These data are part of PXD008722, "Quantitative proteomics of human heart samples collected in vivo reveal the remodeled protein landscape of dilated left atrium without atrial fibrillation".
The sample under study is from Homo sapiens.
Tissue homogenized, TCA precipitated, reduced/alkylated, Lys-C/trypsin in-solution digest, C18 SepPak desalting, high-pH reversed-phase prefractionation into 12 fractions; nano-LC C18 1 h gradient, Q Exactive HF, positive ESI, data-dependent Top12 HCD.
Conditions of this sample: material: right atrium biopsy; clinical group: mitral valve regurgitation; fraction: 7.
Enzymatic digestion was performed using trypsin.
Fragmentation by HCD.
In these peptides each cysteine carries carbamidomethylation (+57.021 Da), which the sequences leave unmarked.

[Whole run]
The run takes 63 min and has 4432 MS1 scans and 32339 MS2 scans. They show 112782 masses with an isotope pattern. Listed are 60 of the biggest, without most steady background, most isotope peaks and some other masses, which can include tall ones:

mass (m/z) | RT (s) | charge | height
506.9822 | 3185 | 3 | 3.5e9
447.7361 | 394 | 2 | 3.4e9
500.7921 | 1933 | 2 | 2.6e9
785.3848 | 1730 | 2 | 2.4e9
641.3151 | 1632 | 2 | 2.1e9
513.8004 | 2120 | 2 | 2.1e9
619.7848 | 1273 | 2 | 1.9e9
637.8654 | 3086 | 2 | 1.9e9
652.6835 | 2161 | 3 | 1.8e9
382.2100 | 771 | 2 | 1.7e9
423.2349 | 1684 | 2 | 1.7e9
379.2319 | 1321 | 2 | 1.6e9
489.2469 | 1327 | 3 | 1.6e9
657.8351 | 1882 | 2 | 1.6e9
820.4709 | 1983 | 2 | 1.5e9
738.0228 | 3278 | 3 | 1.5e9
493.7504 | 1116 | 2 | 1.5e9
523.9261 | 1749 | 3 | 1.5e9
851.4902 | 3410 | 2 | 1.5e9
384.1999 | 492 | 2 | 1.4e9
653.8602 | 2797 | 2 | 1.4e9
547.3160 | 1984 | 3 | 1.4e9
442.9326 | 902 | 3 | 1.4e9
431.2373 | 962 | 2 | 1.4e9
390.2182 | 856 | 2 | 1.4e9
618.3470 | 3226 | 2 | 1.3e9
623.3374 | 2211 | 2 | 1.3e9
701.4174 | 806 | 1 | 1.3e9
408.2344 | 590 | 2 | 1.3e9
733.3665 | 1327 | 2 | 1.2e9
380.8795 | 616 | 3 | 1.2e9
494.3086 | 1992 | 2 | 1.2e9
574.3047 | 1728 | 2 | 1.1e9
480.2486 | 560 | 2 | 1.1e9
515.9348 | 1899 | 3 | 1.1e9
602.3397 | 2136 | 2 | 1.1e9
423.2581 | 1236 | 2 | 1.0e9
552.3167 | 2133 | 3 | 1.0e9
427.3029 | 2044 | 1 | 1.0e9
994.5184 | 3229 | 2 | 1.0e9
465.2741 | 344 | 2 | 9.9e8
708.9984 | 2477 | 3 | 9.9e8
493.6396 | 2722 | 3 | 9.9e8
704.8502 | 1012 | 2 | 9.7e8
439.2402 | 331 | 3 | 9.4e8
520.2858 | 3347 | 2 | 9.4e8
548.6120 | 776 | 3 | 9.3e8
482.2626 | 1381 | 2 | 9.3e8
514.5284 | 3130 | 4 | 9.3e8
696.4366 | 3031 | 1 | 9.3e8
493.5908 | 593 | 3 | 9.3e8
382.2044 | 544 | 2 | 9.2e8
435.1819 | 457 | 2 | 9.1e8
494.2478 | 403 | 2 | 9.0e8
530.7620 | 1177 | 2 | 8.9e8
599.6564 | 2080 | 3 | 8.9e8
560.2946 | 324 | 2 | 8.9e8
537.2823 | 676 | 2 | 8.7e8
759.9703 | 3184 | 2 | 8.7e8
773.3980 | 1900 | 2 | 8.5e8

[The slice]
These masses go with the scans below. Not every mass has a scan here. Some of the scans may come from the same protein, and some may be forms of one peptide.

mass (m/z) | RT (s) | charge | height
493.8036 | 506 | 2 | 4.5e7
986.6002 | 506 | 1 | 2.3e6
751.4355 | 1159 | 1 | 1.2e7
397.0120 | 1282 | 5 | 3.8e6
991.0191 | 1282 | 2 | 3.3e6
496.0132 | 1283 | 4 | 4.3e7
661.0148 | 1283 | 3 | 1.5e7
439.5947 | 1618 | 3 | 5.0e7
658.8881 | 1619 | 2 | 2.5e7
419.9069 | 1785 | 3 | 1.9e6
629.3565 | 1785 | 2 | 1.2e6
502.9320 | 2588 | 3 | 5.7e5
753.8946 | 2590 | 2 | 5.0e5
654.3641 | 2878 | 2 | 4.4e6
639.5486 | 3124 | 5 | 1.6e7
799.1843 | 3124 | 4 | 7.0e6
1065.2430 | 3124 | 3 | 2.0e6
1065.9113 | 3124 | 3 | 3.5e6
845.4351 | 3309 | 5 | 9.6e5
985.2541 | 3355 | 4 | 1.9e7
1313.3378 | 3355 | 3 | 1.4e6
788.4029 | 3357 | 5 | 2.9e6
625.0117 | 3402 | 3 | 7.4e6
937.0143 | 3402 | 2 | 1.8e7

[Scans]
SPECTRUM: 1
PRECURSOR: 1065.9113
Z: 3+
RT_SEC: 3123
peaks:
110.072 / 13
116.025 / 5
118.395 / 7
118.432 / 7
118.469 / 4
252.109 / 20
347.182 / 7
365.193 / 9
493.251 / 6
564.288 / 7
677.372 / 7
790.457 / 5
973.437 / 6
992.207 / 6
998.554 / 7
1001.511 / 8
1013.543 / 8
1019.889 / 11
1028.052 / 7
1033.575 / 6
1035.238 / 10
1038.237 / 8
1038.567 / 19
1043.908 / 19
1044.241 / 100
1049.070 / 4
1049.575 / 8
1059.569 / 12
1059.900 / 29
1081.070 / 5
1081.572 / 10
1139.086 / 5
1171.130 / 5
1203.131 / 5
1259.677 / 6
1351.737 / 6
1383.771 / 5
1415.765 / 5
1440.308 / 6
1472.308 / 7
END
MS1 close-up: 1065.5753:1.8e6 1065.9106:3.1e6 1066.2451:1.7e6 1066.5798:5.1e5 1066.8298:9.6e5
Assigned peaks: 110.072 is H immonium | 252.109 is b2 | 347.182 is b3-18 | 365.193 is b3 | 493.251 is b4 | 564.288 is b5 | 677.372 is b6 | 790.457 is b7 | 1033.575 is b9 | 1043.908 is precursor-64^3 | 1044.241 is precursor-64^3 isotope | 1049.070 is y18-64^2 | 1049.575 is y18-64^2 isotope | 1059.569 is precursor-17^3 | 1059.900 is precursor-17^3 isotope | 1081.070 is y18^2 | 1081.572 is y18^2 isotope
First choice: HNIQALLKDSIVQLCTARPERPM[Oxidation]AFLR picked at isotope +2
Confidence: 80%
Other possibilities: something else 20%

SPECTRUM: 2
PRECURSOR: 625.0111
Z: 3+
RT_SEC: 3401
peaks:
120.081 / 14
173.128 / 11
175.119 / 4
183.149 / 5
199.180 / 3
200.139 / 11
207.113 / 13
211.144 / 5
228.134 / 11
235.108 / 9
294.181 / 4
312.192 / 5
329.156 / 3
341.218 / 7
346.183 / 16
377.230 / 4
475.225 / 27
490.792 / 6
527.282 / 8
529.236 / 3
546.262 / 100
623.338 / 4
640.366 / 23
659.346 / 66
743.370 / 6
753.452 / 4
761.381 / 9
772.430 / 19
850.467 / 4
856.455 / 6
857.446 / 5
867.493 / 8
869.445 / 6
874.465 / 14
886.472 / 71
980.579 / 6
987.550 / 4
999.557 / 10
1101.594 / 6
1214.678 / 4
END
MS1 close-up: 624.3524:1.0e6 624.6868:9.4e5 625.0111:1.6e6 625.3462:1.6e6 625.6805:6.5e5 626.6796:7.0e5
Assigned peaks: 120.081 is F immonium | 175.119 is y1 | 183.149 is PL-28 internal | 200.139 is NL-28 internal | 207.113 is a2 | 211.144 is PL internal | 228.134 is NL internal | 235.108 is b2 | 294.181 is PLT-18 internal | 312.192 is PLT internal | 329.156 is y3-17 | 341.218 is NLI internal | 346.183 is y3 | 475.225 is y4 | 527.282 is PLTTN internal | 529.236 is y5-17 | 546.262 is y5 | 640.366 is PLTTNL internal | 659.346 is y6 | 743.370 is b7-18 | 761.381 is b7 | 772.430 is y7 | 856.455 is b8-18 | 857.446 is b8-17 | 869.445 is y8-17 | 874.465 is b8 | 886.472 is y8 | 987.550 is b9 | 999.557 is y9 | 1101.594 is b10 | 1214.678 is b11
First choice: FSPLTTNLINLLAENGR
Confidence: 99%
Other possibilities: none close

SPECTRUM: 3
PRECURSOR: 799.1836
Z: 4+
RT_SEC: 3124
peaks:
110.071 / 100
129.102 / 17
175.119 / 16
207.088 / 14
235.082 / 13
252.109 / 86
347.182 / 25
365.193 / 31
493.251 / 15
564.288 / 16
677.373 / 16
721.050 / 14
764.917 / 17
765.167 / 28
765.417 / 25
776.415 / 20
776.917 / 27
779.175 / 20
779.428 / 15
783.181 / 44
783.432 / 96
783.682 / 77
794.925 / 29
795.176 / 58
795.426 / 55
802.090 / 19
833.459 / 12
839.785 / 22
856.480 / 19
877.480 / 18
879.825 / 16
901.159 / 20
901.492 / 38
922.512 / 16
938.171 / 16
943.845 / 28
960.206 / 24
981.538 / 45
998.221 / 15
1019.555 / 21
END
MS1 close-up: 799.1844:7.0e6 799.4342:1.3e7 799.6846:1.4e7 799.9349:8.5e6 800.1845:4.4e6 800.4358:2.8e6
Assigned peaks: 110.071 is H immonium | 175.119 is y1 | 235.082 is b2-17 | 252.109 is b2 | 347.182 is b3-18 | 365.193 is b3 | 493.251 is b4 | 564.288 is b5 | 677.373 is b6 | 721.050 is y18^3 | 764.917 is y26^4 | 765.167 is y26^4 isotope | 765.417 is y26^4 2nd isotope | 783.181 is precursor-64^4 | 783.432 is precursor-64^4 isotope | 783.682 is precursor-64^4 2nd isotope | 794.925 is precursor-17^4 | 795.176 is precursor-17^4 isotope | 795.426 is precursor-17^4 2nd isotope | 802.090 is y20^3 | 839.785 is y21^3 | 877.480 is y22^3 | 901.159 is y23^3 | 901.492 is y23^3 isotope | 943.845 is y24^3 | 981.538 is y25^3 | 1019.555 is y26^3
First choice: HNIQALLKDSIVQLCTARPERPM[Oxidation]AFLR
Confidence: 90%
Other possibilities: none close

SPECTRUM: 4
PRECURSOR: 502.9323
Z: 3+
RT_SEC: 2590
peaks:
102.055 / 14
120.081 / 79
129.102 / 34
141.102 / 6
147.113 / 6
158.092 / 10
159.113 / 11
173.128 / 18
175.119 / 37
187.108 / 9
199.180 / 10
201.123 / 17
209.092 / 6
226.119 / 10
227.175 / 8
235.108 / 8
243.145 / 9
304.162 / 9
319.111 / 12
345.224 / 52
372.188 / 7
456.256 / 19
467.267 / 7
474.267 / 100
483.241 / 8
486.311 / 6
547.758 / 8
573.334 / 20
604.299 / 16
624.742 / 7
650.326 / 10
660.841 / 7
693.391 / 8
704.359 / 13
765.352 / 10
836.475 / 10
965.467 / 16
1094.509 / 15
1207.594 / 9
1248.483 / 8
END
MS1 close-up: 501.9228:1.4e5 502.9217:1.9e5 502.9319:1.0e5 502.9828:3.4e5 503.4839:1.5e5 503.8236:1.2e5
Assigned peaks: 102.055 is E immonium | 158.092 is y1-17 | 159.113 is a2 | 175.119 is y1 | 187.108 is b2 | 304.162 is y2 | 483.241 is y7^2 | 547.758 is y8^2 | 604.299 is y9^2 | 650.326 is y4 | 660.841 is y10^2 | 704.359 is y11^2 | 765.352 is y5 | 965.467 is y7 | 1094.509 is y8 | 1207.594 is y9
First choice: VSILESLDKW[Dioxidation]ER
Confidence: 90%
Other possibilities: none close

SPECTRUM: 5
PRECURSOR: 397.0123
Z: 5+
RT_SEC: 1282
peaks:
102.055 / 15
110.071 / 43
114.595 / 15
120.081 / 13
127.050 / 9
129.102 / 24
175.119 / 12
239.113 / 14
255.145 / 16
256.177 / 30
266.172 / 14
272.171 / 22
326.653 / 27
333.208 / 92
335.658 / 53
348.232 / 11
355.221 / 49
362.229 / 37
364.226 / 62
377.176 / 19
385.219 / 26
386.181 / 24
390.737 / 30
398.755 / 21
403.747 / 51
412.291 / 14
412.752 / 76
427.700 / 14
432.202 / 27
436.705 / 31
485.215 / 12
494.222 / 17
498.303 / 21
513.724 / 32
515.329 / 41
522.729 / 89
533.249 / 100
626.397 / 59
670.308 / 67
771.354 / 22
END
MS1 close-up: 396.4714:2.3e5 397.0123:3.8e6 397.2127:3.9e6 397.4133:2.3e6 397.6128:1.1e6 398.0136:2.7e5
Assigned peaks: 102.055 is E immonium | 110.071 is H immonium | 120.081 is b2-17^2 | 175.119 is y1 | 239.113 is TH internal | 255.145 is y2-17 | 256.177 is b2 | 272.171 is y2 | 326.653 is y5-18^2 | 335.658 is y5^2 | 355.221 is b6-18^2 | 364.226 is b6^2 | 377.176 is y6-18^2 | 385.219 is b3 | 386.181 is y6^2 | 403.747 is b7-18^2 | 412.752 is b7^2 | 427.700 is y7-18^2 | 432.202 is y3 | 436.705 is y7^2 | 485.215 is y8-18^2 | 494.222 is y8^2 | 498.303 is b4 | 513.724 is y9-18^2 | 522.729 is y9^2 | 533.249 is y4 | 626.397 is b5 | 670.308 is y5 | 771.354 is y6
First choice: RVELKTPLGDTTHTCPR
Confidence: 99%
Other possibilities: none close

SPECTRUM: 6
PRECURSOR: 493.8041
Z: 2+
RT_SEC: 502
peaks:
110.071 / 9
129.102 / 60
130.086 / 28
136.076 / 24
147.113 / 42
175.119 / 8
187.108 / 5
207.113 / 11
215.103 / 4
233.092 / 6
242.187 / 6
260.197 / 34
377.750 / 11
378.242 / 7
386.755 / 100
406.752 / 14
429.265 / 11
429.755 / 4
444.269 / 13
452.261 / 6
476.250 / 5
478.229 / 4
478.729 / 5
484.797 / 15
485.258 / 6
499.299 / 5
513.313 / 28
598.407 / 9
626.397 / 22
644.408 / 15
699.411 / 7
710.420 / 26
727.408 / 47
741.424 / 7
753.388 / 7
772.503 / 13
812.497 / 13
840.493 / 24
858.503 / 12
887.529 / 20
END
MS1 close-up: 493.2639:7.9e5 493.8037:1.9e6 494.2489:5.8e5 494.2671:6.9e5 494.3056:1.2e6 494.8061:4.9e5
Assigned peaks: 129.102 is y1-18 | 130.086 is y1-17 | 147.113 is y1 | 187.108 is a2 | 215.103 is b2 | 242.187 is y2-18 | 260.197 is y2 | 377.750 is y6-18^2 | 378.242 is y6-17^2 | 386.755 is y6^2 | 444.269 is y7^2 | 484.797 is precursor-18^2 | 499.299 is b4 | 513.313 is KRVE internal | 626.397 is y5-18 | 644.408 is y5 | 699.411 is a6 | 727.408 is b6 | 772.503 is y6 | 812.497 is a7 | 840.493 is b7 | 887.529 is y7
First choice: VDKRVELK
Confidence: 99%
Other possibilities: none close

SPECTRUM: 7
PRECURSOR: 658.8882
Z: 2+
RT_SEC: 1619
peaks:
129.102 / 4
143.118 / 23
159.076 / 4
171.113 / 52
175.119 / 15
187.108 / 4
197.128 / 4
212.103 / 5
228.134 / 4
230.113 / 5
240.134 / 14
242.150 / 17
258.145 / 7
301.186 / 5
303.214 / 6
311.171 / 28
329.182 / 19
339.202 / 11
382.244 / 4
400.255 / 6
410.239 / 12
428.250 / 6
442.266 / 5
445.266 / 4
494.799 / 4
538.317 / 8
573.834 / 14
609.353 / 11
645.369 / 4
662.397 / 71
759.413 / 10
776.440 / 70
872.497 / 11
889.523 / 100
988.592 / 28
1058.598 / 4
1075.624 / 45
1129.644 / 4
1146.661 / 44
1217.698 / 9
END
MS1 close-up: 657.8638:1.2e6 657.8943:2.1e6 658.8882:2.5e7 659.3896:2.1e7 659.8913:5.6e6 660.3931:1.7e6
Assigned peaks: 143.118 is a2 | 159.076 is AS internal | 171.113 is b2 | 175.119 is y1 | 187.108 is SV internal | 212.103 is NP internal | 228.134 is LN internal | 230.113 is AAS internal | 240.134 is ASV-18 internal | 242.150 is b3 | 258.145 is ASV internal | 301.186 is a4 | 303.214 is y2 | 311.171 is b4-18 | 329.182 is b4 | 400.255 is a5 | 410.239 is b5-18 | 428.250 is b5 | 445.266 is y7^2 | 494.799 is y8^2 | 538.317 is y9^2 | 573.834 is y10^2 | 609.353 is y11^2 | 645.369 is y5-17 | 662.397 is y5 | 759.413 is y6-17 | 776.440 is y6 | 872.497 is y7-17 | 889.523 is y7 | 988.592 is y8 | 1058.598 is y9-17 | 1075.624 is y9 | 1129.644 is y10-17 | 1146.661 is y10 | 1217.698 is y11
First choice: VAASVLNPYVKR
Confidence: 99%
Other possibilities: none close

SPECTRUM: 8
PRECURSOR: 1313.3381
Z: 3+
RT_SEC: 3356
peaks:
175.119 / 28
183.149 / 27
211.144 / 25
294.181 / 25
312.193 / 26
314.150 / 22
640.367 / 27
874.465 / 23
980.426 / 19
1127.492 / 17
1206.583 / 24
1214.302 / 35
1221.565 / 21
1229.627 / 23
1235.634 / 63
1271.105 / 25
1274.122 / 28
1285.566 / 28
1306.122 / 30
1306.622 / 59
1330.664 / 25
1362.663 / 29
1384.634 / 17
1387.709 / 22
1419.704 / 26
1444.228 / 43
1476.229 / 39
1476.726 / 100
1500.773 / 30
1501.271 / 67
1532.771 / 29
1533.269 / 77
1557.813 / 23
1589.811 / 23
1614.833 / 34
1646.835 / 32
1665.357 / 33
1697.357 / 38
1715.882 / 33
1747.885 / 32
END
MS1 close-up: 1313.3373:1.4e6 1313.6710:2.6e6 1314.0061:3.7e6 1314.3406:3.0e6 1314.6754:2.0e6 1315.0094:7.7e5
Assigned peaks: 175.119 is y1 | 294.181 is PLT-18 internal | 312.193 is PLT internal | 314.150 is b3-18 | 640.367 is PLTTNL internal | 874.465 is b8 | 980.426 is y8 | 1127.492 is y9 | 1221.565 is y11-64 | 1274.122 is y24-64^2 | 1285.566 is y11 | 1306.122 is y24^2 | 1306.622 is y24^2 isotope | 1330.664 is y25-64^2 | 1362.663 is y25^2 | 1384.634 is y12 | 1419.704 is y13-64 | 1444.228 is y27-64^2 | 1476.229 is y27^2 | 1476.726 is y14-64 | 1500.773 is y28-64^2 | 1501.271 is y28-64^2 isotope | 1532.771 is y28^2 | 1533.269 is y28^2 isotope
First choice: FSPLTTNLINLLAENGRLSNTQGVVSAFSTM[Oxidation]M[Oxidation]SVHR
Confidence: 90%
Other possibilities: none close

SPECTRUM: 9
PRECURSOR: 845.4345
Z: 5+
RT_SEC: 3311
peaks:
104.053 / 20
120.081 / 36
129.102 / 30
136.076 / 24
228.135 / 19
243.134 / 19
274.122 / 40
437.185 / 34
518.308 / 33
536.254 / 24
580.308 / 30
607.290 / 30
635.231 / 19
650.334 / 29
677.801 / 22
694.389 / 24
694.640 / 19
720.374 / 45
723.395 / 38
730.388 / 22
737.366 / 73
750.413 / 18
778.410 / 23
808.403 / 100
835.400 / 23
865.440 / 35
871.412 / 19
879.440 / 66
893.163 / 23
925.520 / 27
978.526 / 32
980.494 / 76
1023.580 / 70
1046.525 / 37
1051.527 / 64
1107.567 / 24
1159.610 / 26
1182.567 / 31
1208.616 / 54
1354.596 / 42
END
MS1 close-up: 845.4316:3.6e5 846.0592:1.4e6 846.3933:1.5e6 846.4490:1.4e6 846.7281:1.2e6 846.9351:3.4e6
Assigned peaks: 104.053 is M immonium | 120.081 is F immonium | 580.308 is b10^2 | 730.388 is b6 | 750.413 is b13^2 | 1046.525 is b9 | 1159.610 is b10
First choice: ERFSPLTTNLINLLAENGRLSNTQGVVSAFSTM[Oxidation]M[Oxidation]SVHR
Confidence: 60%
Other possibilities: something else 40%

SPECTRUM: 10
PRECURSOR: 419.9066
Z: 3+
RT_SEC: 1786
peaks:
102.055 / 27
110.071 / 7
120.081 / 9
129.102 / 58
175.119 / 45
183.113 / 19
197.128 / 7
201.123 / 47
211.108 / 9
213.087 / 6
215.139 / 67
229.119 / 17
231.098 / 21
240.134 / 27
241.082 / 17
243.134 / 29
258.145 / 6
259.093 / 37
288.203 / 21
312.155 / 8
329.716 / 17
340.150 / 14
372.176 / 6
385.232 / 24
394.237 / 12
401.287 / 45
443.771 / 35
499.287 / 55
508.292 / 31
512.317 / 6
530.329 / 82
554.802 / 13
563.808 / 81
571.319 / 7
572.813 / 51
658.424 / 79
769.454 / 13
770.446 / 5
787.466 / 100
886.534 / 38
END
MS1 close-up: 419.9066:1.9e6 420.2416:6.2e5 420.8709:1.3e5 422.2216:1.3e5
Assigned peaks: 102.055 is E immonium | 175.119 is y1 | 201.123 is Q[Deamidated]V-28 internal | 215.139 is a2 | 229.119 is Q[Deamidated]V internal | 231.098 is EQ[Deamidated]-28 internal | 240.134 is EK-18 internal | 241.082 is EQ[Deamidated]-18 internal | 243.134 is b2 | 258.145 is EK internal | 259.093 is EQ[Deamidated] internal | 288.203 is y2 | 329.716 is y5^2 | 372.176 is b3 | 385.232 is y6-18^2 | 394.237 is y6^2 | 401.287 is y3 | 443.771 is y7^2 | 499.287 is y8-18^2 | 508.292 is y8^2 | 512.317 is y4-18 | 530.329 is y4 | 563.808 is y9-18^2 | 572.813 is y9^2 | 658.424 is y5 | 769.454 is y6-18 | 770.446 is y6-17 | 787.466 is y6 | 886.534 is y7
First choice: LEQ[Deamidated]VEKELLR
Confidence: 99%
Other possibilities: none close

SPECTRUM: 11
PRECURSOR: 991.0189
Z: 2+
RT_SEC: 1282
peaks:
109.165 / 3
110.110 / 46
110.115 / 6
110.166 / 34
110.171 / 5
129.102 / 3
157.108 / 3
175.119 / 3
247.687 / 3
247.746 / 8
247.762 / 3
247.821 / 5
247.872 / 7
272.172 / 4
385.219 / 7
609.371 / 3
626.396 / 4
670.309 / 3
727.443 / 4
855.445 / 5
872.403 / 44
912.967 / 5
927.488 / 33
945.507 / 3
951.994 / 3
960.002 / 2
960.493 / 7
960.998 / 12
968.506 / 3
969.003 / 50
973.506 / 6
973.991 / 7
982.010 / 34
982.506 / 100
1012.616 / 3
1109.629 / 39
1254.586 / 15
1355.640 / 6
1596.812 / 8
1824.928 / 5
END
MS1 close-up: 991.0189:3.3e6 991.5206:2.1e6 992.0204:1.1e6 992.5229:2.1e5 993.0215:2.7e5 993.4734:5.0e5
The same neutral mass as scan 5, at another charge and at about the same time. The peaks in common include scan 5's b3, b5, y1, y2 and y5.
Assigned peaks: 157.108 is y1-18 | 175.119 is y1 | 272.172 is y2 | 385.219 is b3 | 609.371 is b5-17 | 626.396 is b5 | 670.309 is y5 | 727.443 is b6 | 872.403 is y7 | 912.967 is y16^2 | 982.010 is precursor-18^2 | 982.506 is precursor-17^2 | 1109.629 is b10 | 1254.586 is y11 | 1355.640 is y12 | 1596.812 is y14 | 1824.928 is y16
First choice: RVELKTPLGDTTHTCPR
Confidence: 99%
Other possibilities: none close

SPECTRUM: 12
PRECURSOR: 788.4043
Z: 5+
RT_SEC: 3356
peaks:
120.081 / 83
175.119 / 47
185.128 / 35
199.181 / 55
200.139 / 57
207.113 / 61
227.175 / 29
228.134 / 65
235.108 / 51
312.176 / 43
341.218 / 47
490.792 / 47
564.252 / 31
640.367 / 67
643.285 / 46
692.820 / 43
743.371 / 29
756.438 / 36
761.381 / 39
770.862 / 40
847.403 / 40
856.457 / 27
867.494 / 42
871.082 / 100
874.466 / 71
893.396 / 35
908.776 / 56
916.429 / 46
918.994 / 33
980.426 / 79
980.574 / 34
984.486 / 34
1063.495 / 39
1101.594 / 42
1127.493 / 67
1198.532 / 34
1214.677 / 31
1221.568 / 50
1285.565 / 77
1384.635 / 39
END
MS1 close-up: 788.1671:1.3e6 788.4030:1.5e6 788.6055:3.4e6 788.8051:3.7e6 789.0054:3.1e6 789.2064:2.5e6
Same neutral mass as scan 8, in a different charge state and at about the same time. Recurring here: that scan's b8, y1, y8, y9, y11 and y12.
Assigned peaks: 120.081 is F immonium | 175.119 is y1 | 185.128 is LA internal | 199.181 is LI-28 internal | 200.139 is NL-28 internal | 207.113 is a2 | 227.175 is LI internal | 228.134 is NL internal | 235.108 is b2 | 312.176 is y2 | 341.218 is NLI internal | 564.252 is y9^2 | 640.367 is PLTTNL internal | 643.285 is y11^2 | 692.820 is y12^2 | 743.371 is b7-18 | 761.381 is b7 | 770.862 is y14^2 | 847.403 is y23^3 | 856.457 is b8-18 | 871.082 is y24^3 | 874.466 is b8 | 893.396 is y7 | 908.776 is y25^3 | 916.429 is y8-64 | 918.994 is b17-18^2 | 980.426 is y8 | 984.486 is y27^3 | 1063.495 is y9-64 | 1101.594 is b10 | 1127.493 is y9 | 1198.532 is y10 | 1214.677 is b11 | 1221.568 is y11-64 | 1285.565 is y11 | 1384.635 is y12
First choice: FSPLTTNLINLLAENGRLSNTQGVVSAFSTM[Oxidation]M[Oxidation]SVHR
Confidence: 90%
Other possibilities: none close

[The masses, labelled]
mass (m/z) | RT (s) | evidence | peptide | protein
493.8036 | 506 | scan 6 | VDKRVELK | IGHG3
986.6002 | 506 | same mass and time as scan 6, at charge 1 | VDKRVELK | IGHG3
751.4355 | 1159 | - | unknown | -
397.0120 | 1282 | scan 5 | RVELKTPLGDTTHTCPR | IGHG3
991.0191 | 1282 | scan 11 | RVELKTPLGDTTHTCPR | IGHG3
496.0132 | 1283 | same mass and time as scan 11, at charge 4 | RVELKTPLGDTTHTCPR | IGHG3
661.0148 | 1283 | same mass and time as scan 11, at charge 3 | RVELKTPLGDTTHTCPR | IGHG3
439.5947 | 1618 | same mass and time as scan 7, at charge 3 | VAASVLNPYVKR | ATP5PO
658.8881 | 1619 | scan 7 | VAASVLNPYVKR | ATP5PO
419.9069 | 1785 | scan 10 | LEQ[Deamidated]VEKELLR | ATP5PO
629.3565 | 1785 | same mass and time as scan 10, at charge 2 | LEQ[Deamidated]VEKELLR | ATP5PO
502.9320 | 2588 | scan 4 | VSILESLDKW[Dioxidation]ER | PRKAR1A
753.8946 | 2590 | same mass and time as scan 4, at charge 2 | VSILESLDKW[Dioxidation]ER | PRKAR1A
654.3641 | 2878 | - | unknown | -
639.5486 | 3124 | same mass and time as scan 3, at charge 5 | HNIQALLKDSIVQLCTARPERPM[Oxidation]AFLR | PRKAR1A
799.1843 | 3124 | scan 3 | HNIQALLKDSIVQLCTARPERPM[Oxidation]AFLR | PRKAR1A
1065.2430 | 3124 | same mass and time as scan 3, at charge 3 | HNIQALLKDSIVQLCTARPERPM[Oxidation]AFLR | PRKAR1A
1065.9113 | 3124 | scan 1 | HNIQALLKDSIVQLCTARPERPM[Oxidation]AFLR picked at isotope +2 (uncertain) | PRKAR1A, if the peptide is right
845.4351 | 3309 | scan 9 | ERFSPLTTNLINLLAENGRLSNTQGVVSAFSTM[Oxidation]M[Oxidation]SVHR (uncertain) | ATP5PO, if the peptide is right
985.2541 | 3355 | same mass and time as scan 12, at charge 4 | FSPLTTNLINLLAENGRLSNTQGVVSAFSTM[Oxidation]M[Oxidation]SVHR | ATP5PO
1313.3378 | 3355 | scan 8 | FSPLTTNLINLLAENGRLSNTQGVVSAFSTM[Oxidation]M[Oxidation]SVHR | ATP5PO
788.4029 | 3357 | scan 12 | FSPLTTNLINLLAENGRLSNTQGVVSAFSTM[Oxidation]M[Oxidation]SVHR | ATP5PO
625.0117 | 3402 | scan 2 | FSPLTTNLINLLAENGR | ATP5PO
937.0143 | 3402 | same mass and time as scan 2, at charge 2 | FSPLTTNLINLLAENGR | ATP5PO

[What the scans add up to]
- Scans 2, 7, 8, 10 and 12: 4 peptides of ATP synthase peripheral stalk subunit OSCP, mitochondrial (ATP5PO, P48047). These scans cover residues 55-64, 74-85 and 101-136 of its 213 residues. Scan 9 may belong here too.
- Scans 3 and 4: 2 peptides of cAMP-dependent protein kinase type I-alpha regulatory subunit (PRKAR1A, P10644). These scans cover residues 25-51 and 253-264 of its 381 residues. Scan 1 may belong here too.
- Scans 5, 6 and 11: 2 peptides of Immunoglobulin heavy constant gamma 3 (IGHG3, P01860). These scans cover residues 94-113 of its 446 residues.